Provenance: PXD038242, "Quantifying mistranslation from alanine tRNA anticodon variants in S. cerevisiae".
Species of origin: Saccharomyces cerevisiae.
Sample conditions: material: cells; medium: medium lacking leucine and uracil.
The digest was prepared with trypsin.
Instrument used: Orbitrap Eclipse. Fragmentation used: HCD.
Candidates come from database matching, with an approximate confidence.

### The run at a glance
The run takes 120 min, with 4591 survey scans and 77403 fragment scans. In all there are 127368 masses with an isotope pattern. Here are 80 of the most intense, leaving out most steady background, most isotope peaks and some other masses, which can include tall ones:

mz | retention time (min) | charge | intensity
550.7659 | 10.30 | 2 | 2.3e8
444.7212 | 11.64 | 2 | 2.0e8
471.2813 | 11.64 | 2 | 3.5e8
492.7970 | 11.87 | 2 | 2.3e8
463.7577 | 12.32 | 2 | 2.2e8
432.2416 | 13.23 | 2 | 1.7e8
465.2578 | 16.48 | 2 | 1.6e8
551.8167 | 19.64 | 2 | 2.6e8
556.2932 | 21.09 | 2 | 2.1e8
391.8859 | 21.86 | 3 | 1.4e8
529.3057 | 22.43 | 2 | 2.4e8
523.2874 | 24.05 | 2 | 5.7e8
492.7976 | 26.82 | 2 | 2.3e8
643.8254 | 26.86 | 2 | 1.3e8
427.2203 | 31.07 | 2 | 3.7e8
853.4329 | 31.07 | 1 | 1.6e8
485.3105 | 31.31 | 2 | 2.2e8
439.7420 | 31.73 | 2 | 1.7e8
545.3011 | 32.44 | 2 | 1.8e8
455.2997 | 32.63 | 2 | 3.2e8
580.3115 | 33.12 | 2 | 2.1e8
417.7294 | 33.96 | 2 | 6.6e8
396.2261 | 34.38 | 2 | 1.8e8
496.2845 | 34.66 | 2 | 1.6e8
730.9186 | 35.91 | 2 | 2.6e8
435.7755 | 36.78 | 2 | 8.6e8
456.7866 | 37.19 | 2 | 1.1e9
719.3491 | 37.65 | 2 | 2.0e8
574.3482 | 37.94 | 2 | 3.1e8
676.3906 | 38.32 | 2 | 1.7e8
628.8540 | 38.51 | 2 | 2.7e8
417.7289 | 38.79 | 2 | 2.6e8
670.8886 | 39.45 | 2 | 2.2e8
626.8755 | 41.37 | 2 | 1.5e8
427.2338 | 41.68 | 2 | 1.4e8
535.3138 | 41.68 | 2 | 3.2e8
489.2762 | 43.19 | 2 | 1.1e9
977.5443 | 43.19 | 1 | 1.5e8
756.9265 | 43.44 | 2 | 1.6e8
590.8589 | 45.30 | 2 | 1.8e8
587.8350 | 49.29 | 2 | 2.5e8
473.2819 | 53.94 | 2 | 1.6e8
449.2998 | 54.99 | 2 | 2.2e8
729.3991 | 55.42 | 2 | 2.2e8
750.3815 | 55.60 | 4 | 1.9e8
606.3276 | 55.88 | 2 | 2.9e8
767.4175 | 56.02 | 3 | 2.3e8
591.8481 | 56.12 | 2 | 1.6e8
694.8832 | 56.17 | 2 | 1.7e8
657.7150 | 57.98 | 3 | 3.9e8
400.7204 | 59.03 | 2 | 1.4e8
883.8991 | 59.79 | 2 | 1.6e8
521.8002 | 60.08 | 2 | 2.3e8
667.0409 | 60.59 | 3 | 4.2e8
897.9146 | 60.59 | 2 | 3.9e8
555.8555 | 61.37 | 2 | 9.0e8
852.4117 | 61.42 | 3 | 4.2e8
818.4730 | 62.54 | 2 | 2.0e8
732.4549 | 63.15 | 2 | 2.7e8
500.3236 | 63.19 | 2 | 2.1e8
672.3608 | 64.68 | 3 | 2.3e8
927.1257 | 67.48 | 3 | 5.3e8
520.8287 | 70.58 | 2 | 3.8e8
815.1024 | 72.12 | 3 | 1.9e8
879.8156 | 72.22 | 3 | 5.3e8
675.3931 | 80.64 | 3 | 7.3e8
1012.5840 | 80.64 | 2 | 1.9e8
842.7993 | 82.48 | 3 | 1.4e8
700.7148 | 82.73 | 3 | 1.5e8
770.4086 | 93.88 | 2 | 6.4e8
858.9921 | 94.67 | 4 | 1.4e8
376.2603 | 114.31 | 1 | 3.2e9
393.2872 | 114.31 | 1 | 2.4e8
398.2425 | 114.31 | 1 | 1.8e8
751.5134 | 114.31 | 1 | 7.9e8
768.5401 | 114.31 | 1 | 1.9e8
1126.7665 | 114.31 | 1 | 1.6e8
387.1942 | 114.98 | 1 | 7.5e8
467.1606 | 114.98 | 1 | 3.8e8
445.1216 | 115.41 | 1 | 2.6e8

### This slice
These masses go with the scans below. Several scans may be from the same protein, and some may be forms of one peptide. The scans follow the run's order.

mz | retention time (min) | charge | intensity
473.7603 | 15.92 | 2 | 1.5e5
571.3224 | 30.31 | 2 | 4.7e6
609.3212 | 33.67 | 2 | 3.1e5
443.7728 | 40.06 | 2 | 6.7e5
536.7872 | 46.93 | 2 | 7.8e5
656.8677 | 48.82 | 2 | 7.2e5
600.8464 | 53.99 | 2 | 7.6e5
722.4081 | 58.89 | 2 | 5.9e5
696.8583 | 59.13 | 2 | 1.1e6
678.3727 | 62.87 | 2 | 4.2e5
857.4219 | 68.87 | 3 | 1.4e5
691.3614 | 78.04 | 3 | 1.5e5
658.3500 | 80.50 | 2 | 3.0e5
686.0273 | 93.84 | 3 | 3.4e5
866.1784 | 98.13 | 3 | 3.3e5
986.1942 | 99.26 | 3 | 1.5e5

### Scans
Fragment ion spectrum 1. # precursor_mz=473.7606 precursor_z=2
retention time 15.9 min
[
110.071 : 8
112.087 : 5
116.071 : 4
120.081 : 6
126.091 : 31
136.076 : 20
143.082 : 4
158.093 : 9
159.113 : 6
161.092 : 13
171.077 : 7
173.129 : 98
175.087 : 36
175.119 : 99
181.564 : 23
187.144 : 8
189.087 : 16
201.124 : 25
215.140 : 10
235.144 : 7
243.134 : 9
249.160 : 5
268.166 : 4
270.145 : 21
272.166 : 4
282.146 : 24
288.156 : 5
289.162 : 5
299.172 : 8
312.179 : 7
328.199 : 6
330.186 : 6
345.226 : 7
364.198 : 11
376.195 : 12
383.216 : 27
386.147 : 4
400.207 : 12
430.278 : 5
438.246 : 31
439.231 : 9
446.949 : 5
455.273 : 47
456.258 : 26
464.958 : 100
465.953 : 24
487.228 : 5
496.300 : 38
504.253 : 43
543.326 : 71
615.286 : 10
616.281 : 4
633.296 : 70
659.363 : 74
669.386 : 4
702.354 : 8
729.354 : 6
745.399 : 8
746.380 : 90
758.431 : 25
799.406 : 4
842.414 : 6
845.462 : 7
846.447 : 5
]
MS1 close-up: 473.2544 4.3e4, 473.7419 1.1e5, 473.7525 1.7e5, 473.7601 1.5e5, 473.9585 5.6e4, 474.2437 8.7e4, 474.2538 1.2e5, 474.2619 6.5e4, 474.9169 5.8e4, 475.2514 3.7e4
First choice: TSVYIAHR, 0.99
Source protein: Iron-sulfur clusters transporter ATM1, mitochondrial (ATM1, P40416)
Matched peaks: 110.071 is imm. H, 112.087 is imm. R-NH3, 136.076 is imm. Y, 158.093 is y1-NH3, 161.092 is a2, 171.077 is b2-H2O, 175.119 is y1, 189.087 is b2, 270.145 is b3-H2O, 288.156 is b3, 312.179 is y2, 330.186 is y5++, 383.216 is y3, 496.300 is y4, 659.363 is y5, 758.431 is y6, 845.462 is y7

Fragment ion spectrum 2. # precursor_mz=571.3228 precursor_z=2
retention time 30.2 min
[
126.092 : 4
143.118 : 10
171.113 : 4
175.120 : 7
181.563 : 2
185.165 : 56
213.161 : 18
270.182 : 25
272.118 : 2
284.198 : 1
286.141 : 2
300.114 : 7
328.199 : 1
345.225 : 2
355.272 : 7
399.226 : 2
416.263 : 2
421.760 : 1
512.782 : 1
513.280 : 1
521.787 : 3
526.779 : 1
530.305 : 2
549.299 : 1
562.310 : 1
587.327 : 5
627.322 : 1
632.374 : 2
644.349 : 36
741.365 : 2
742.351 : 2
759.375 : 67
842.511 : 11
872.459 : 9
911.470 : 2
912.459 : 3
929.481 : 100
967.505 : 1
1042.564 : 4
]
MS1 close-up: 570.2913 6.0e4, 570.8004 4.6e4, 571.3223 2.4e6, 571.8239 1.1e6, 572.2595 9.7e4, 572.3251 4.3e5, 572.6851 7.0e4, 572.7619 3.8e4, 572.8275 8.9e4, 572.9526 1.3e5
First choice: VIGIDGGNAK[Acetyl]R, 0.99
Source protein: Alcohol dehydrogenase 5 (ADH5, P38113)
Matched peaks: 126.092 is imm. K(ac)-NH3, 143.118 is imm. K(ac), 171.113 is IG internal, 175.120 is y1, 185.165 is a2, 213.161 is b2, 270.182 is b3, 284.198 is IGI internal, 286.141 is GID internal, 328.199 is y2-NH3, 345.225 is y2, 399.226 is IGID internal, 416.263 is y3, 512.782 is y10-H2O++, 513.280 is y4-NH3, 521.787 is y10++, 530.305 is y4, 562.310 is parent-H2O++, 587.327 is y5, 627.322 is y6-NH3, 644.349 is y6, 741.365 is y7-H2O, 742.351 is y7-NH3, 759.375 is y7, 872.459 is y8, 911.470 is y9-H2O, 912.459 is y9-NH3, 929.481 is y9, 1042.564 is y10

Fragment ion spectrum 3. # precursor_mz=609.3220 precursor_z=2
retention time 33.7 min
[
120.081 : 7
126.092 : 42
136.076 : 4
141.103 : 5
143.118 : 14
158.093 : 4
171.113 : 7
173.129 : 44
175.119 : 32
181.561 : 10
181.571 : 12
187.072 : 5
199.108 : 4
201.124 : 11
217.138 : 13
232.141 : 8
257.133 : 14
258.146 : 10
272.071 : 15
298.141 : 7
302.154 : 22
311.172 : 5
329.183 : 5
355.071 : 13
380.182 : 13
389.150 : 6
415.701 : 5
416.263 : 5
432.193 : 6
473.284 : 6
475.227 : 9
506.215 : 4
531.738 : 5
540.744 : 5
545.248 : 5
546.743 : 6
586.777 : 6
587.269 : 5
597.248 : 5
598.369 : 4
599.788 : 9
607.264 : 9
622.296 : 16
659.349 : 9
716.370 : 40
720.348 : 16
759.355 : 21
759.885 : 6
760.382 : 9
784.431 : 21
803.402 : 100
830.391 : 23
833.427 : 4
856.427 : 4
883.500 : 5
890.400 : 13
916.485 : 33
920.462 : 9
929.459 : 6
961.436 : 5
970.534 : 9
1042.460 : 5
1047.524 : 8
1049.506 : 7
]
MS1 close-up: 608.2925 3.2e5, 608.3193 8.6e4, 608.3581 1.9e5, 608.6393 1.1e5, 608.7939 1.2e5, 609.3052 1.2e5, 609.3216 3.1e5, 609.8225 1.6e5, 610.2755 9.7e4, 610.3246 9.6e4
First choice: GLMISGGEK[Acetyl]QR, 0.99
Source protein: Iron-sulfur clusters transporter ATM1, mitochondrial (ATM1, P40416)
Matched peaks: 126.092 is imm. K(ac)-NH3, 143.118 is a2, 158.093 is y1-NH3, 171.113 is b2, 175.119 is y1, 258.146 is ISG internal, 302.154 is b3, 473.284 is y3, 659.349 is y5, 716.370 is y6, 803.402 is y7, 916.485 is y8, 1047.524 is y9

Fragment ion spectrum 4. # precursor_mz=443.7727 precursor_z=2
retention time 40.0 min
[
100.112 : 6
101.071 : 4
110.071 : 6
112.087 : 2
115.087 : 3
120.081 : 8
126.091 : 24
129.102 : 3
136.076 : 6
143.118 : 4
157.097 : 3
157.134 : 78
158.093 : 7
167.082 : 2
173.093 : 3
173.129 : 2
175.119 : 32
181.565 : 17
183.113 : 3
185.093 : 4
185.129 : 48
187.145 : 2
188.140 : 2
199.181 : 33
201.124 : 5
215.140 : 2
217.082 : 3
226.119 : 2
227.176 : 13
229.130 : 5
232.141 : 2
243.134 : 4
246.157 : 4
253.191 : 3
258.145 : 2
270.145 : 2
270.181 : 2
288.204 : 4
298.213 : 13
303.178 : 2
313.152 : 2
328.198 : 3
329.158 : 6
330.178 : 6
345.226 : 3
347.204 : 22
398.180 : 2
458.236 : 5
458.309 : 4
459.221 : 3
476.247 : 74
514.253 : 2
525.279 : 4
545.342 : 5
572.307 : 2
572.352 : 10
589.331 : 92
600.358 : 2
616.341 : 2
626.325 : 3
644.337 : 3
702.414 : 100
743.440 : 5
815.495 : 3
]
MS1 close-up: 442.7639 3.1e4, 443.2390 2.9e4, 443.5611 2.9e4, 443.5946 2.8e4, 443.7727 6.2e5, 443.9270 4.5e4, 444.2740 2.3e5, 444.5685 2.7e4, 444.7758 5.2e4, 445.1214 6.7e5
First choice: ALLIETAR, 0.99
Source protein: Translocation protein SEC72 (SEC72, P39742)
Matched peaks: 112.087 is imm. R-NH3, 157.134 is a2, 158.093 is y1-NH3, 173.093 is TA internal, 175.119 is y1, 185.129 is b2, 199.181 is LL-CO internal, 215.140 is IE-CO internal, 227.176 is LL internal, 229.130 is y2-NH3, 243.134 is IE internal, 246.157 is y2, 298.213 is b3, 330.178 is y3-NH3, 347.204 is y3, 458.236 is y4-H2O, 459.221 is y4-NH3, 476.247 is y4, 572.307 is y5-NH3, 589.331 is y5, 702.414 is y6, 815.495 is y7

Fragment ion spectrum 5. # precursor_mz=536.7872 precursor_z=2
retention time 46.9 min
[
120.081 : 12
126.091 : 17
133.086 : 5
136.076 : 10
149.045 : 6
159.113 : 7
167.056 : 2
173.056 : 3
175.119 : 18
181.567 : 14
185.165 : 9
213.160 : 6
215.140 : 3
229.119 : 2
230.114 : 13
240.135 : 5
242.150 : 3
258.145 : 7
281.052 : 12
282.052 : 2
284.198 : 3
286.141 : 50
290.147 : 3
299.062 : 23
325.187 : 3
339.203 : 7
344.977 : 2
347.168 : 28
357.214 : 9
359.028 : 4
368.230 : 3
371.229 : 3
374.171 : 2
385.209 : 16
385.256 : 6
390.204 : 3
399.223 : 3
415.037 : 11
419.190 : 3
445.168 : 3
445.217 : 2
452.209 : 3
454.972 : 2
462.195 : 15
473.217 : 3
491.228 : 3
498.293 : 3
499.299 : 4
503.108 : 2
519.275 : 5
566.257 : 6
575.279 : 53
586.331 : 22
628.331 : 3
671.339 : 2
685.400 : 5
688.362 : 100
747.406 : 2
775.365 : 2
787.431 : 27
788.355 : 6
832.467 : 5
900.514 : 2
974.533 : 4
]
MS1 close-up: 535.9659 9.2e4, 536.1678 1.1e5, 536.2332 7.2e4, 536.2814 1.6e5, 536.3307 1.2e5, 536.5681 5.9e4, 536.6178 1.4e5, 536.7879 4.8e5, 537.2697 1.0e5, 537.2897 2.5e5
First choice: GDLVIIDGDR, 0.99
Source protein: Protein PSP1 (PSP1, P50896) (or a close relative)
Matched peaks: 173.056 is b2, 175.119 is y1, 185.165 is LV-CO internal, 213.160 is LV internal, 229.119 is DL internal, 258.145 is a3, 286.141 is b3, 290.147 is y2, 347.168 is y3, 357.214 is a4, 385.209 is b4, 399.223 is IIDG internal, 445.168 is y4-NH3, 462.195 is y4, 498.293 is b5, 575.279 is y5, 671.339 is y6-NH3, 688.362 is y6, 787.431 is y7, 900.514 is y8

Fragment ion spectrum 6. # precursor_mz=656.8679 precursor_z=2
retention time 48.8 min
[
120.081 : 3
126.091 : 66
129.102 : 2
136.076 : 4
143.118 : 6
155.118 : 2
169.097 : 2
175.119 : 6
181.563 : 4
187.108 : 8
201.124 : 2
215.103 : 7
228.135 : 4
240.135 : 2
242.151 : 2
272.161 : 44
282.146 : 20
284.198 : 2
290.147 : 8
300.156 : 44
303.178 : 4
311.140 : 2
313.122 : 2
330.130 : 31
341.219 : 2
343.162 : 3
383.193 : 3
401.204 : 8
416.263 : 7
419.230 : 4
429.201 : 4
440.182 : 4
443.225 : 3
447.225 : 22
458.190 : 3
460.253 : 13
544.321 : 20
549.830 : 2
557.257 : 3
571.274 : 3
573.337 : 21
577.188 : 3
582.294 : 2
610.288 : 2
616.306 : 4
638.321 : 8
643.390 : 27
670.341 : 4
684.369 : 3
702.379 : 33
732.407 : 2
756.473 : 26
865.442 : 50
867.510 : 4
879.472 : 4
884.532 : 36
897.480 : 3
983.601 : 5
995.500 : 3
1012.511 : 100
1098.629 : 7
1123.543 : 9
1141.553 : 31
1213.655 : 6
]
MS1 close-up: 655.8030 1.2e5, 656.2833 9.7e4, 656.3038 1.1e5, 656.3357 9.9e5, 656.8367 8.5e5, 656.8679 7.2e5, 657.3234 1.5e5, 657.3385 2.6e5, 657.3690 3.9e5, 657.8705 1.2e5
First choice: VDDVQLVQLQR, 0.99
Source protein: Protein PSP1 (PSP1, P50896)
Matched peaks: 175.119 is y1, 187.108 is a2, 215.103 is b2, 303.178 is y2, 330.130 is b3, 341.219 is VQL internal, 343.162 is DVQ internal, 401.204 is a4, 416.263 is y3, 429.201 is b4, 458.190 is DDVQ internal, 544.321 is y4, 557.257 is b5, 643.390 is y5, 670.341 is b6, 756.473 is y6, 867.510 is y7-NH3, 884.532 is y7, 983.601 is y8, 1098.629 is y9, 1213.655 is y10

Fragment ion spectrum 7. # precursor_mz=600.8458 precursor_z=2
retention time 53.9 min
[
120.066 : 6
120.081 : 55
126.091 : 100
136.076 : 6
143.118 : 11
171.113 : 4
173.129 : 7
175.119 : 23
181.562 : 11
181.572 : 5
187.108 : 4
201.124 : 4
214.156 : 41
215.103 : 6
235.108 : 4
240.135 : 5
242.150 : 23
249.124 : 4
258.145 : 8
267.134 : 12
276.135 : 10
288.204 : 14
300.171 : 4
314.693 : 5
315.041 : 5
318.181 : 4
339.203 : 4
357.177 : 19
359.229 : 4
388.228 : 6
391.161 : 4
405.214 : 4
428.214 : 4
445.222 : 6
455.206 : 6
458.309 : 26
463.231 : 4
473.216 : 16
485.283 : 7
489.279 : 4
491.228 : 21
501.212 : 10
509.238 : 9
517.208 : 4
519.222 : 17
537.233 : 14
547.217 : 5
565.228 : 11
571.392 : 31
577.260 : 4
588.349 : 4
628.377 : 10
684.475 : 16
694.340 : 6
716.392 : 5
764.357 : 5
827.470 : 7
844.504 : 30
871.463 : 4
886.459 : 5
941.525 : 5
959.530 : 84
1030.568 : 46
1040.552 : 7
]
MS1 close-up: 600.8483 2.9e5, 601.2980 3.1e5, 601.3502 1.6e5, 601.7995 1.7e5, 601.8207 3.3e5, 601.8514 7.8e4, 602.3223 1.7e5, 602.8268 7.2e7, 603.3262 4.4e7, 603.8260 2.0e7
First choice: K[Acetyl]ADC[Carbamidomethyl]LLK[Acetyl]LR, 0.90
Source protein: Translocation protein SEC72 (SEC72, P39742)
Matched peaks: 126.091 is imm. K(ac)-NH3, 143.118 is a1, 175.119 is y1, 214.156 is a2, 242.150 is b2, 288.204 is y2, 357.177 is b3, 458.309 is y3, 517.208 is b4, 571.392 is y4, 684.475 is y5, 827.470 is y6-NH3, 844.504 is y6, 941.525 is y7-H2O, 959.530 is y7, 1030.568 is y8

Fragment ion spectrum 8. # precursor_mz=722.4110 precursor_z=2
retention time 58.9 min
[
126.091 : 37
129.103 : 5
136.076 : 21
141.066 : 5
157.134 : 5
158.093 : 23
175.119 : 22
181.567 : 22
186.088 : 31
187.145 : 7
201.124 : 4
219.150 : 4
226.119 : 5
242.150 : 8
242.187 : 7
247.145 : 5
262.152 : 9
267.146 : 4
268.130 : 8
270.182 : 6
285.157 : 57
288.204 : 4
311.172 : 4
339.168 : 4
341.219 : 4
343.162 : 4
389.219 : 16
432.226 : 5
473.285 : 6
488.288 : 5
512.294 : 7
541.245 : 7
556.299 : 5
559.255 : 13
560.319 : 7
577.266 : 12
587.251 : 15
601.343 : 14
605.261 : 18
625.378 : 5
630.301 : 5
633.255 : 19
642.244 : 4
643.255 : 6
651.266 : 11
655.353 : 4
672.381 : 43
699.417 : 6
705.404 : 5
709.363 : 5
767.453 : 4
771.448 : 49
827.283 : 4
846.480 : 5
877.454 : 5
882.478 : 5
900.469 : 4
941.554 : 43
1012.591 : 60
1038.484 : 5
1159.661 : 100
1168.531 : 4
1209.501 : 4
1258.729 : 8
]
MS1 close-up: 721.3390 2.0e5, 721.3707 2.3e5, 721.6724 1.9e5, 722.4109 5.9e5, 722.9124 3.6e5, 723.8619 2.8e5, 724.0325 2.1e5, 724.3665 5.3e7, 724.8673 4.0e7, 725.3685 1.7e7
First choice: NAVFAK[Acetyl]VAQNAIR, 0.99
Source protein: Iron-sulfur clusters transporter ATM1, mitochondrial (ATM1, P40416)
Matched peaks: 126.091 is imm. K(ac)-NH3, 158.093 is a2, 175.119 is y1, 186.088 is b2, 219.150 is VF-CO internal, 242.150 is AK[Acetyl] internal, 242.187 is K[Acetyl]V-CO internal, 247.145 is VF internal, 267.146 is b3-H2O, 268.130 is b3-NH3, 270.182 is K[Acetyl]V internal, 285.157 is b3, 288.204 is y2, 341.219 is AK[Acetyl]V internal, 389.219 is FAK[Acetyl] internal, 432.226 is b4, 473.285 is y4, 488.288 is VFAK[Acetyl] internal, 601.343 is y5, 655.353 is b6-H2O, 672.381 is y6, 771.448 is y7, 941.554 is y8, 1012.591 is y9, 1159.661 is y10, 1258.729 is y11

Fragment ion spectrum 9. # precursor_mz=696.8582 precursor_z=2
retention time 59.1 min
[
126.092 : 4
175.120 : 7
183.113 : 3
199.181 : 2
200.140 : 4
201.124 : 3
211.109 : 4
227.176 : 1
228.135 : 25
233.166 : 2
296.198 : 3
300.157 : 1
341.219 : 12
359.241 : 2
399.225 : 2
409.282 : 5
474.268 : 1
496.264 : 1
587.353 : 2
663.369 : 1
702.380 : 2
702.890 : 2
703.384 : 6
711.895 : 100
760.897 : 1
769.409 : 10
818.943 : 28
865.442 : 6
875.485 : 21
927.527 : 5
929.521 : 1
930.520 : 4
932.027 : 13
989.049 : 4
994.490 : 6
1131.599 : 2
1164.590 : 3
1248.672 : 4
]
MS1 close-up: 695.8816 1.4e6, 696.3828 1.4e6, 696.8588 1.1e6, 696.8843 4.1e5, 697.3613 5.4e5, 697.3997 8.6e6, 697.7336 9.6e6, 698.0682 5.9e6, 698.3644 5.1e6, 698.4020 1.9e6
First choice: DIK[Acetyl]EYDIDALR, 0.90
Source protein: Iron-sulfur clusters transporter ATM1, mitochondrial (ATM1, P40416)
Matched peaks: 126.092 is imm. K(ac)-NH3, 175.120 is y1, 201.124 is a2, 211.109 is b2-H2O, 359.241 is y3, 399.225 is b3, 474.268 is y4, 587.353 is y5, 702.380 is y6, 865.442 is y7, 994.490 is y8, 1164.590 is y9

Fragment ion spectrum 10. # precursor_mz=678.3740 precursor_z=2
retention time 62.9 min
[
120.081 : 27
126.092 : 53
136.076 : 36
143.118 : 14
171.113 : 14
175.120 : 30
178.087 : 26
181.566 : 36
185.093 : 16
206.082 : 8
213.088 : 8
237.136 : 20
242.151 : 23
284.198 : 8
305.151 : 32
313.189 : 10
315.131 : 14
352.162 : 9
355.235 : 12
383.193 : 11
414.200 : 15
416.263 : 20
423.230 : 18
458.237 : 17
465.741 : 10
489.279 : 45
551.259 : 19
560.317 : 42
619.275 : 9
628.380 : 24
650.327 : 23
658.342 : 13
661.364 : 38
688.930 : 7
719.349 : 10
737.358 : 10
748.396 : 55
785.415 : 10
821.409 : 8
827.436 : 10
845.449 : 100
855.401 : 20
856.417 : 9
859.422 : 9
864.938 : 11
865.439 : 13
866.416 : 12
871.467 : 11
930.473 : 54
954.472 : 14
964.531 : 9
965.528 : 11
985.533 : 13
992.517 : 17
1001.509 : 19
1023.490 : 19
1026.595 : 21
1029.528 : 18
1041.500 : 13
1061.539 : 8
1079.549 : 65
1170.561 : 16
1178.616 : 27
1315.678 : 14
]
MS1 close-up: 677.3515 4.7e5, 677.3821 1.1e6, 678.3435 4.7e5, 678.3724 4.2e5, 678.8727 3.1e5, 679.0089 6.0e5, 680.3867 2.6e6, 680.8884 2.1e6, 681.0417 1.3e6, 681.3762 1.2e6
First choice: GLALAPEDMK[Acetyl]LR, 0.90
Source protein: Translocation protein SEC72 (SEC72, P39742)
Matched peaks: 126.092 is imm. K(ac)-NH3, 143.118 is a2, 171.113 is b2, 175.120 is y1, 242.151 is b3, 355.235 is b4, 465.741 is y7++, 930.473 is y7, 1001.509 is y8

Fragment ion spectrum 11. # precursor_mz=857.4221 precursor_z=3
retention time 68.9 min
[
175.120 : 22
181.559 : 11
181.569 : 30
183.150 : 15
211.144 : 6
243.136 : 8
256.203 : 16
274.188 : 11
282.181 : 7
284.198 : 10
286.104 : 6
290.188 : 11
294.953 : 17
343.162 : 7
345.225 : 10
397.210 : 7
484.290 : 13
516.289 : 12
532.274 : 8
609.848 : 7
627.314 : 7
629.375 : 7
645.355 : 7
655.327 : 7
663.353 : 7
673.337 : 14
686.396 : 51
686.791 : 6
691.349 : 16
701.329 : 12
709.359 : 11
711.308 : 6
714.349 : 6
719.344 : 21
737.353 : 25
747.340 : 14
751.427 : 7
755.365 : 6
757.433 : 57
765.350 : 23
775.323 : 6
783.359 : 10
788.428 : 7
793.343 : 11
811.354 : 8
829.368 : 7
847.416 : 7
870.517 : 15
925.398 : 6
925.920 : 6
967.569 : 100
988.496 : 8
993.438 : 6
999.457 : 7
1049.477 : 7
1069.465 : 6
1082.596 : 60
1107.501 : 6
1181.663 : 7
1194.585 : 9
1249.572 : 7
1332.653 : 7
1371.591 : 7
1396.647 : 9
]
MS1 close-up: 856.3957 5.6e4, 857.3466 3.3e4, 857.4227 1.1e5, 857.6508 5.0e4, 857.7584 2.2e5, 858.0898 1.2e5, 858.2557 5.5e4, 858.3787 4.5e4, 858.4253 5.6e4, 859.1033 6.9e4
First choice: K[Acetyl]LNDNSNNSGSDTVDPLAGLNNLR, 0.98
Source protein: Protein PSP1 (PSP1, P50896)
Matched peaks: 175.120 is y1, 183.150 is PL-CO internal, 211.144 is PL internal, 256.203 is a2, 282.181 is PLA internal, 284.198 is b2, 343.162 is LND internal, 397.210 is DPLA internal, 484.290 is y9++, 516.289 is y4, 627.314 is b5, 629.375 is y5, 686.396 is y6, 686.791 is b13-NH3++, 714.349 is b6, 757.433 is y7, 793.343 is b15-H2O++, 811.354 is b7-NH3, 870.517 is y8, 925.398 is b8-NH3, 967.569 is y9, 1069.465 is b10-NH3, 1082.596 is y10, 1181.663 is y11, 1371.591 is b13-H2O

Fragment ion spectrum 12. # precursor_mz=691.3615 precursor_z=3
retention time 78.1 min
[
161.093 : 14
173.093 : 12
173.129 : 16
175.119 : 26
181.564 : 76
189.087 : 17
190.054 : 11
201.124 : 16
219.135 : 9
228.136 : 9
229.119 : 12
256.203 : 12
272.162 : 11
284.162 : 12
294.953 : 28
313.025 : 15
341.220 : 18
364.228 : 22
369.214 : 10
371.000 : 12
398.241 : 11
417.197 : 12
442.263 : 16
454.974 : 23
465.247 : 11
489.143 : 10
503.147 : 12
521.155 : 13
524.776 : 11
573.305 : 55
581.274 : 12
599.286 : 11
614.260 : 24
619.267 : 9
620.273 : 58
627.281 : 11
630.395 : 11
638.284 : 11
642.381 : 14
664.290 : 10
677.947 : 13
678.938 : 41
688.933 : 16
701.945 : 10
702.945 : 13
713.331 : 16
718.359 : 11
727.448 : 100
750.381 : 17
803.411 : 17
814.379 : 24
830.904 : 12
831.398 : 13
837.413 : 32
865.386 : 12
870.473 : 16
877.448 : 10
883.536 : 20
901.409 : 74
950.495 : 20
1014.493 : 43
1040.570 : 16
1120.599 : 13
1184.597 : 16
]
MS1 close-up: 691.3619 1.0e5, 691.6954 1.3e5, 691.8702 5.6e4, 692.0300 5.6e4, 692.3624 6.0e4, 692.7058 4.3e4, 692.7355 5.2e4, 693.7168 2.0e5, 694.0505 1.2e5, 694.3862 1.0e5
First choice: STLDSLTK[Acetyl]K[Acetyl]LSTVM[Oxidation]YER, 0.90
Source protein: Pre-mRNA-processing factor 19 (PRP19, P32523)
Matched peaks: 161.093 is a2, 175.119 is y1, 189.087 is b2, 284.162 is b3-H2O, 417.197 is b4, 442.263 is TK[Acetyl]K[Acetyl] internal, 614.260 is y4, 713.331 is y5, 718.359 is b7, 750.381 is y6-CH4SO, 814.379 is y6, 837.413 is y7-CH4SO, 877.448 is y14-NH3++, 901.409 is y7, 950.495 is y8-CH4SO, 1014.493 is y8, 1040.570 is b9-H2O, 1120.599 is y9-CH4SO, 1184.597 is y9

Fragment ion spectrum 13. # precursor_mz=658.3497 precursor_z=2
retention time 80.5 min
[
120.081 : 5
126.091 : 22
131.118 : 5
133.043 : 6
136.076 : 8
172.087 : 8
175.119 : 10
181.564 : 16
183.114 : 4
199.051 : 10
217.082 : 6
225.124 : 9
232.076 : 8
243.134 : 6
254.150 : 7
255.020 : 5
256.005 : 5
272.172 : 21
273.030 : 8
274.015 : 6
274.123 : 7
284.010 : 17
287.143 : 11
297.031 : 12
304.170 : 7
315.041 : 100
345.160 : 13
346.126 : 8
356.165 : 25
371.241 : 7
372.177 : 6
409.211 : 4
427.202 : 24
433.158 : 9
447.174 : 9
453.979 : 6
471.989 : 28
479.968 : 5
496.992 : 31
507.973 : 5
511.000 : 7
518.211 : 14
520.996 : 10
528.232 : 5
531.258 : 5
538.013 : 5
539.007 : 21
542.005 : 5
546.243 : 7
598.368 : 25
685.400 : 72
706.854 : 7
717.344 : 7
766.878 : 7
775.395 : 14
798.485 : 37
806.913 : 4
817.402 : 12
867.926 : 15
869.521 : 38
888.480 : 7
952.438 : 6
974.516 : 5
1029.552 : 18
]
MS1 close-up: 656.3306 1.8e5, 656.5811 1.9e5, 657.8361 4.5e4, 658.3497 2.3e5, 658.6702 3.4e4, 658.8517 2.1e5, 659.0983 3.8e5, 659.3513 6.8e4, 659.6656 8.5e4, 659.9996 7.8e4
First choice: [Acetyl]-MLC[Carbamidomethyl]AISGK[Acetyl]VPR, 0.99
Source protein: Pre-mRNA-processing factor 19 (PRP19, P32523)
Matched peaks: 126.091 is imm. K(ac)-NH3, 133.043 is imm. C(cam), 175.119 is y1, 272.172 is y2, 287.143 is b2, 345.160 is LC[Carbamidomethyl]A internal, 371.241 is y3, 447.174 is b3, 518.211 is b4, 598.368 is y5, 685.400 is y6, 798.485 is y7, 869.521 is y8, 1029.552 is y9

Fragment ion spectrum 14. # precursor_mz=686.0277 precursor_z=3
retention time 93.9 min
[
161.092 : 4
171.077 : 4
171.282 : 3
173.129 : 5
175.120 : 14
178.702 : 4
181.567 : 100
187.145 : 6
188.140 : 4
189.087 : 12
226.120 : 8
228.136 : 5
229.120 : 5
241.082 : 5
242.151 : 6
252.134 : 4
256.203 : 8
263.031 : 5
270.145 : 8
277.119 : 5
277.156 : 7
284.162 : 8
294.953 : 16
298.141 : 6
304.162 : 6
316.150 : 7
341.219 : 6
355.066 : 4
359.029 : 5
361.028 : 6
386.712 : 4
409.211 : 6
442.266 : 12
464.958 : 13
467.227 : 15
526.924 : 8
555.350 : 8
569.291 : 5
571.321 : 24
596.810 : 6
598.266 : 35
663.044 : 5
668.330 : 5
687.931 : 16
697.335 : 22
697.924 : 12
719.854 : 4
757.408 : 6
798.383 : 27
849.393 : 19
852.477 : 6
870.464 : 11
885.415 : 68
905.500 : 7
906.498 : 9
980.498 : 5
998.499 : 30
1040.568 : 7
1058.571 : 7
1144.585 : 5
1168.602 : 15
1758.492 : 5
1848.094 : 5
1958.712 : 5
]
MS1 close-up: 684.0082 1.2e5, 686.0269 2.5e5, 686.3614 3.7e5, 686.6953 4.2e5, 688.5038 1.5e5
Against scan 12, the neutral mass is about 16.00 Da lighter. Recurring here: that scan's b2 and y1. Moved by the same mass: scan 12's y4 to 598.266, y5 to 697.335, y6 to 798.383, y7 to 885.415, y8 to 998.499.
First choice: STLDSLTK[Acetyl]K[Acetyl]LSTVMYER, 0.90
Source protein: Pre-mRNA-processing factor 19 (PRP19, P32523)
Matched peaks: 161.092 is a2, 171.077 is b2-H2O, 175.120 is y1, 189.087 is b2, 229.120 is LD internal, 284.162 is b3-H2O, 298.141 is LDS-H2O internal, 304.162 is y2, 316.150 is LDS internal, 341.219 is K[Acetyl]K[Acetyl] internal, 442.266 is TK[Acetyl]K[Acetyl] internal, 467.227 is y3, 555.350 is LTK[Acetyl]K[Acetyl] internal, 598.266 is y4, 697.335 is y5, 798.383 is y6, 870.464 is b8-H2O, 885.415 is y7, 980.498 is y8-H2O, 998.499 is y8, 1040.568 is b9-H2O, 1058.571 is b9, 1168.602 is y9

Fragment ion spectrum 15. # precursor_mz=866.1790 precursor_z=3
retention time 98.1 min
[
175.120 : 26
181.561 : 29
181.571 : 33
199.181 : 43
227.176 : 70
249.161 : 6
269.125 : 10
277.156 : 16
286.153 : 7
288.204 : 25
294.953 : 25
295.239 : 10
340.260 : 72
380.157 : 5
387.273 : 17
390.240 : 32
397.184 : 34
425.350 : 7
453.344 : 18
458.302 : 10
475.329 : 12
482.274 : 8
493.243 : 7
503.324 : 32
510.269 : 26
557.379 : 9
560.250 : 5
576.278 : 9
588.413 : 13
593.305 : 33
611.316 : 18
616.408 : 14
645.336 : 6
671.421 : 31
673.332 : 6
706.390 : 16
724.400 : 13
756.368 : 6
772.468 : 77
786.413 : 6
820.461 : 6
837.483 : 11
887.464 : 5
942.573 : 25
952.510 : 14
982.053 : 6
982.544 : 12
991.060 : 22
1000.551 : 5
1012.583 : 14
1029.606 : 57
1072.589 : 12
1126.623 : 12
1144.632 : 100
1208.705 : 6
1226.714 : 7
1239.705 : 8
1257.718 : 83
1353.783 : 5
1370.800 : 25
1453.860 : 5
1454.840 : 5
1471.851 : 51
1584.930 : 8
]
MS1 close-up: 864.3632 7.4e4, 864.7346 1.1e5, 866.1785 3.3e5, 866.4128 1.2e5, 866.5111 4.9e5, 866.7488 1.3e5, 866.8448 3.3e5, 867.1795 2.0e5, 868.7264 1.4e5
First choice: LLLLYPGNQITILDSK[Acetyl]TNK[Acetyl]VLR, 0.90
Source protein: Pre-mRNA-processing factor 19 (PRP19, P32523)
Matched peaks: 175.120 is y1, 199.181 is a2, 227.176 is b2, 249.161 is LY-CO internal, 269.125 is PGN internal, 277.156 is LY internal, 288.204 is y2, 340.260 is b3, 387.273 is y3, 390.240 is LLY internal, 397.184 is PGNQ internal, 425.350 is a4, 453.344 is b4, 503.324 is LLLY internal, 510.269 is PGNQI internal, 557.379 is y4, 588.413 is a5, 611.316 is PGNQIT internal, 616.408 is b5, 671.421 is y5, 772.468 is y6, 942.573 is y7, 982.053 is y17-H2O++, 982.544 is y17-NH3++, 991.060 is y17++, 1012.583 is b9, 1029.606 is y8, 1072.589 is y18++, 1126.623 is y9-H2O, 1144.632 is y9, 1208.705 is b11-H2O, 1226.714 is b11, 1239.705 is y10-H2O, 1257.718 is y10, 1353.783 is y11-NH3, 1370.800 is y11, 1471.851 is y12, 1584.930 is y13

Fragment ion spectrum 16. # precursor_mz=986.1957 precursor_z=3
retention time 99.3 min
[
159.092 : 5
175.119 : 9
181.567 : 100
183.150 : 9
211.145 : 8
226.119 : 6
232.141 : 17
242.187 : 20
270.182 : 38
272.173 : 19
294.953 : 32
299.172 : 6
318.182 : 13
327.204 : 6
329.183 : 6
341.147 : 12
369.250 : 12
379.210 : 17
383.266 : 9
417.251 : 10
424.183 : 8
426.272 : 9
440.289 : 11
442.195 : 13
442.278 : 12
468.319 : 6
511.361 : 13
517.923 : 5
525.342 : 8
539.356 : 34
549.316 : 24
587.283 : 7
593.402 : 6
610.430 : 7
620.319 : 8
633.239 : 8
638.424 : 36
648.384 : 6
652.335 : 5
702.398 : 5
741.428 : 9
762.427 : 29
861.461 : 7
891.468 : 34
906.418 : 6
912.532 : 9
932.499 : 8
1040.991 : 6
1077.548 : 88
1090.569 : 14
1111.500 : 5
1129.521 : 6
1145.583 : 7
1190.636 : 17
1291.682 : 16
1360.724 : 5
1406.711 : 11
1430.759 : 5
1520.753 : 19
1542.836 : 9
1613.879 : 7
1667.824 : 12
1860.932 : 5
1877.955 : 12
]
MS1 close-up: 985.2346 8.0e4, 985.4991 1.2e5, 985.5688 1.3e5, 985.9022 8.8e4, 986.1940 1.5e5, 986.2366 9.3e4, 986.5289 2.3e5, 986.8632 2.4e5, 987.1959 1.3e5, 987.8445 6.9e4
First choice: K[Acetyl]VIGVVPQDTPLFNDTIWENVK[Acetyl]FGR, 0.90
Source protein: Iron-sulfur clusters transporter ATM1, mitochondrial (ATM1, P40416)
Matched peaks: 159.092 is imm. W, 175.119 is y1, 183.150 is PL-CO internal, 211.145 is PL internal, 226.119 is PQ internal, 232.141 is y2, 242.187 is a2, 270.182 is b2, 318.182 is K[Acetyl]F internal, 341.147 is PQD internal, 369.250 is VIGV internal, 379.210 is y3, 383.266 is b3, 417.251 is VK[Acetyl]F internal, 440.289 is b4, 442.195 is PQDT internal, 511.361 is a5, 539.356 is b5, 549.316 is y4, 587.283 is PLFND internal, 610.430 is a6, 638.424 is b6, 648.384 is y5, 652.335 is PQDTPL internal, 762.427 is y6, 891.468 is y7, 1077.548 is y8, 1190.636 is y9, 1291.682 is y10, 1406.711 is y11, 1520.753 is y12, 1667.824 is y13, 1860.932 is y15-NH3, 1877.955 is y15

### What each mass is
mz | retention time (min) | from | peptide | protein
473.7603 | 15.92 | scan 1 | TSVYIAHR | ATM1
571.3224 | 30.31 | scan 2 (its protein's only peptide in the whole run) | VIGIDGGNAK[Acetyl]R | ADH5 (rests on one peptide)
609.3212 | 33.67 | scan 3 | GLMISGGEK[Acetyl]QR | ATM1
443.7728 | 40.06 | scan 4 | ALLIETAR | SEC72
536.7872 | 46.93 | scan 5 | GDLVIIDGDR | PSP1 (or a close relative)
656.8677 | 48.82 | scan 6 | VDDVQLVQLQR | PSP1
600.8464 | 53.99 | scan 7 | K[Acetyl]ADC[Carbamidomethyl]LLK[Acetyl]LR | SEC72
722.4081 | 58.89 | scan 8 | NAVFAK[Acetyl]VAQNAIR | ATM1
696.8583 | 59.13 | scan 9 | DIK[Acetyl]EYDIDALR | ATM1
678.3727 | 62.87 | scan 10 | GLALAPEDMK[Acetyl]LR | SEC72
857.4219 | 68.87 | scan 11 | K[Acetyl]LNDNSNNSGSDTVDPLAGLNNLR | PSP1
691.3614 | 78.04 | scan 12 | STLDSLTK[Acetyl]K[Acetyl]LSTVM[Oxidation]YER | PRP19
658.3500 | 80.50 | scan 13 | [Acetyl]-MLC[Carbamidomethyl]AISGK[Acetyl]VPR | PRP19
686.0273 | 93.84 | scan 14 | STLDSLTK[Acetyl]K[Acetyl]LSTVMYER | PRP19
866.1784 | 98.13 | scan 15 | LLLLYPGNQITILDSK[Acetyl]TNK[Acetyl]VLR | PRP19
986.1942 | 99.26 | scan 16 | K[Acetyl]VIGVVPQDTPLFNDTIWENVK[Acetyl]FGR | ATM1

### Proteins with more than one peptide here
- Scans 1, 3, 8, 9 and 16: 5 peptides of Iron-sulfur clusters transporter ATM1, mitochondrial (ATM1, P40416). These scans cover residues 176-188, 499-534, 570-580 and 625-632 of its 690 residues.
- Scans 4, 7 and 10: 3 peptides of Translocation protein SEC72 (SEC72, P39742). These scans cover residues 146-154 and 166-185 of its 193 residues.
- Scans 5, 6 and 11: 3 peptides of Protein PSP1 (PSP1, P50896). These scans cover residues 41-64, 374-384 and 566-575 of its 841 residues. 1 of the peptides could also come from a close relative.
- Scans 12, 13, 14 and 15: 3 peptides of Pre-mRNA-processing factor 19 (PRP19, P32523). These scans cover residues 1-11, 100-116 and 257-278 of its 503 residues.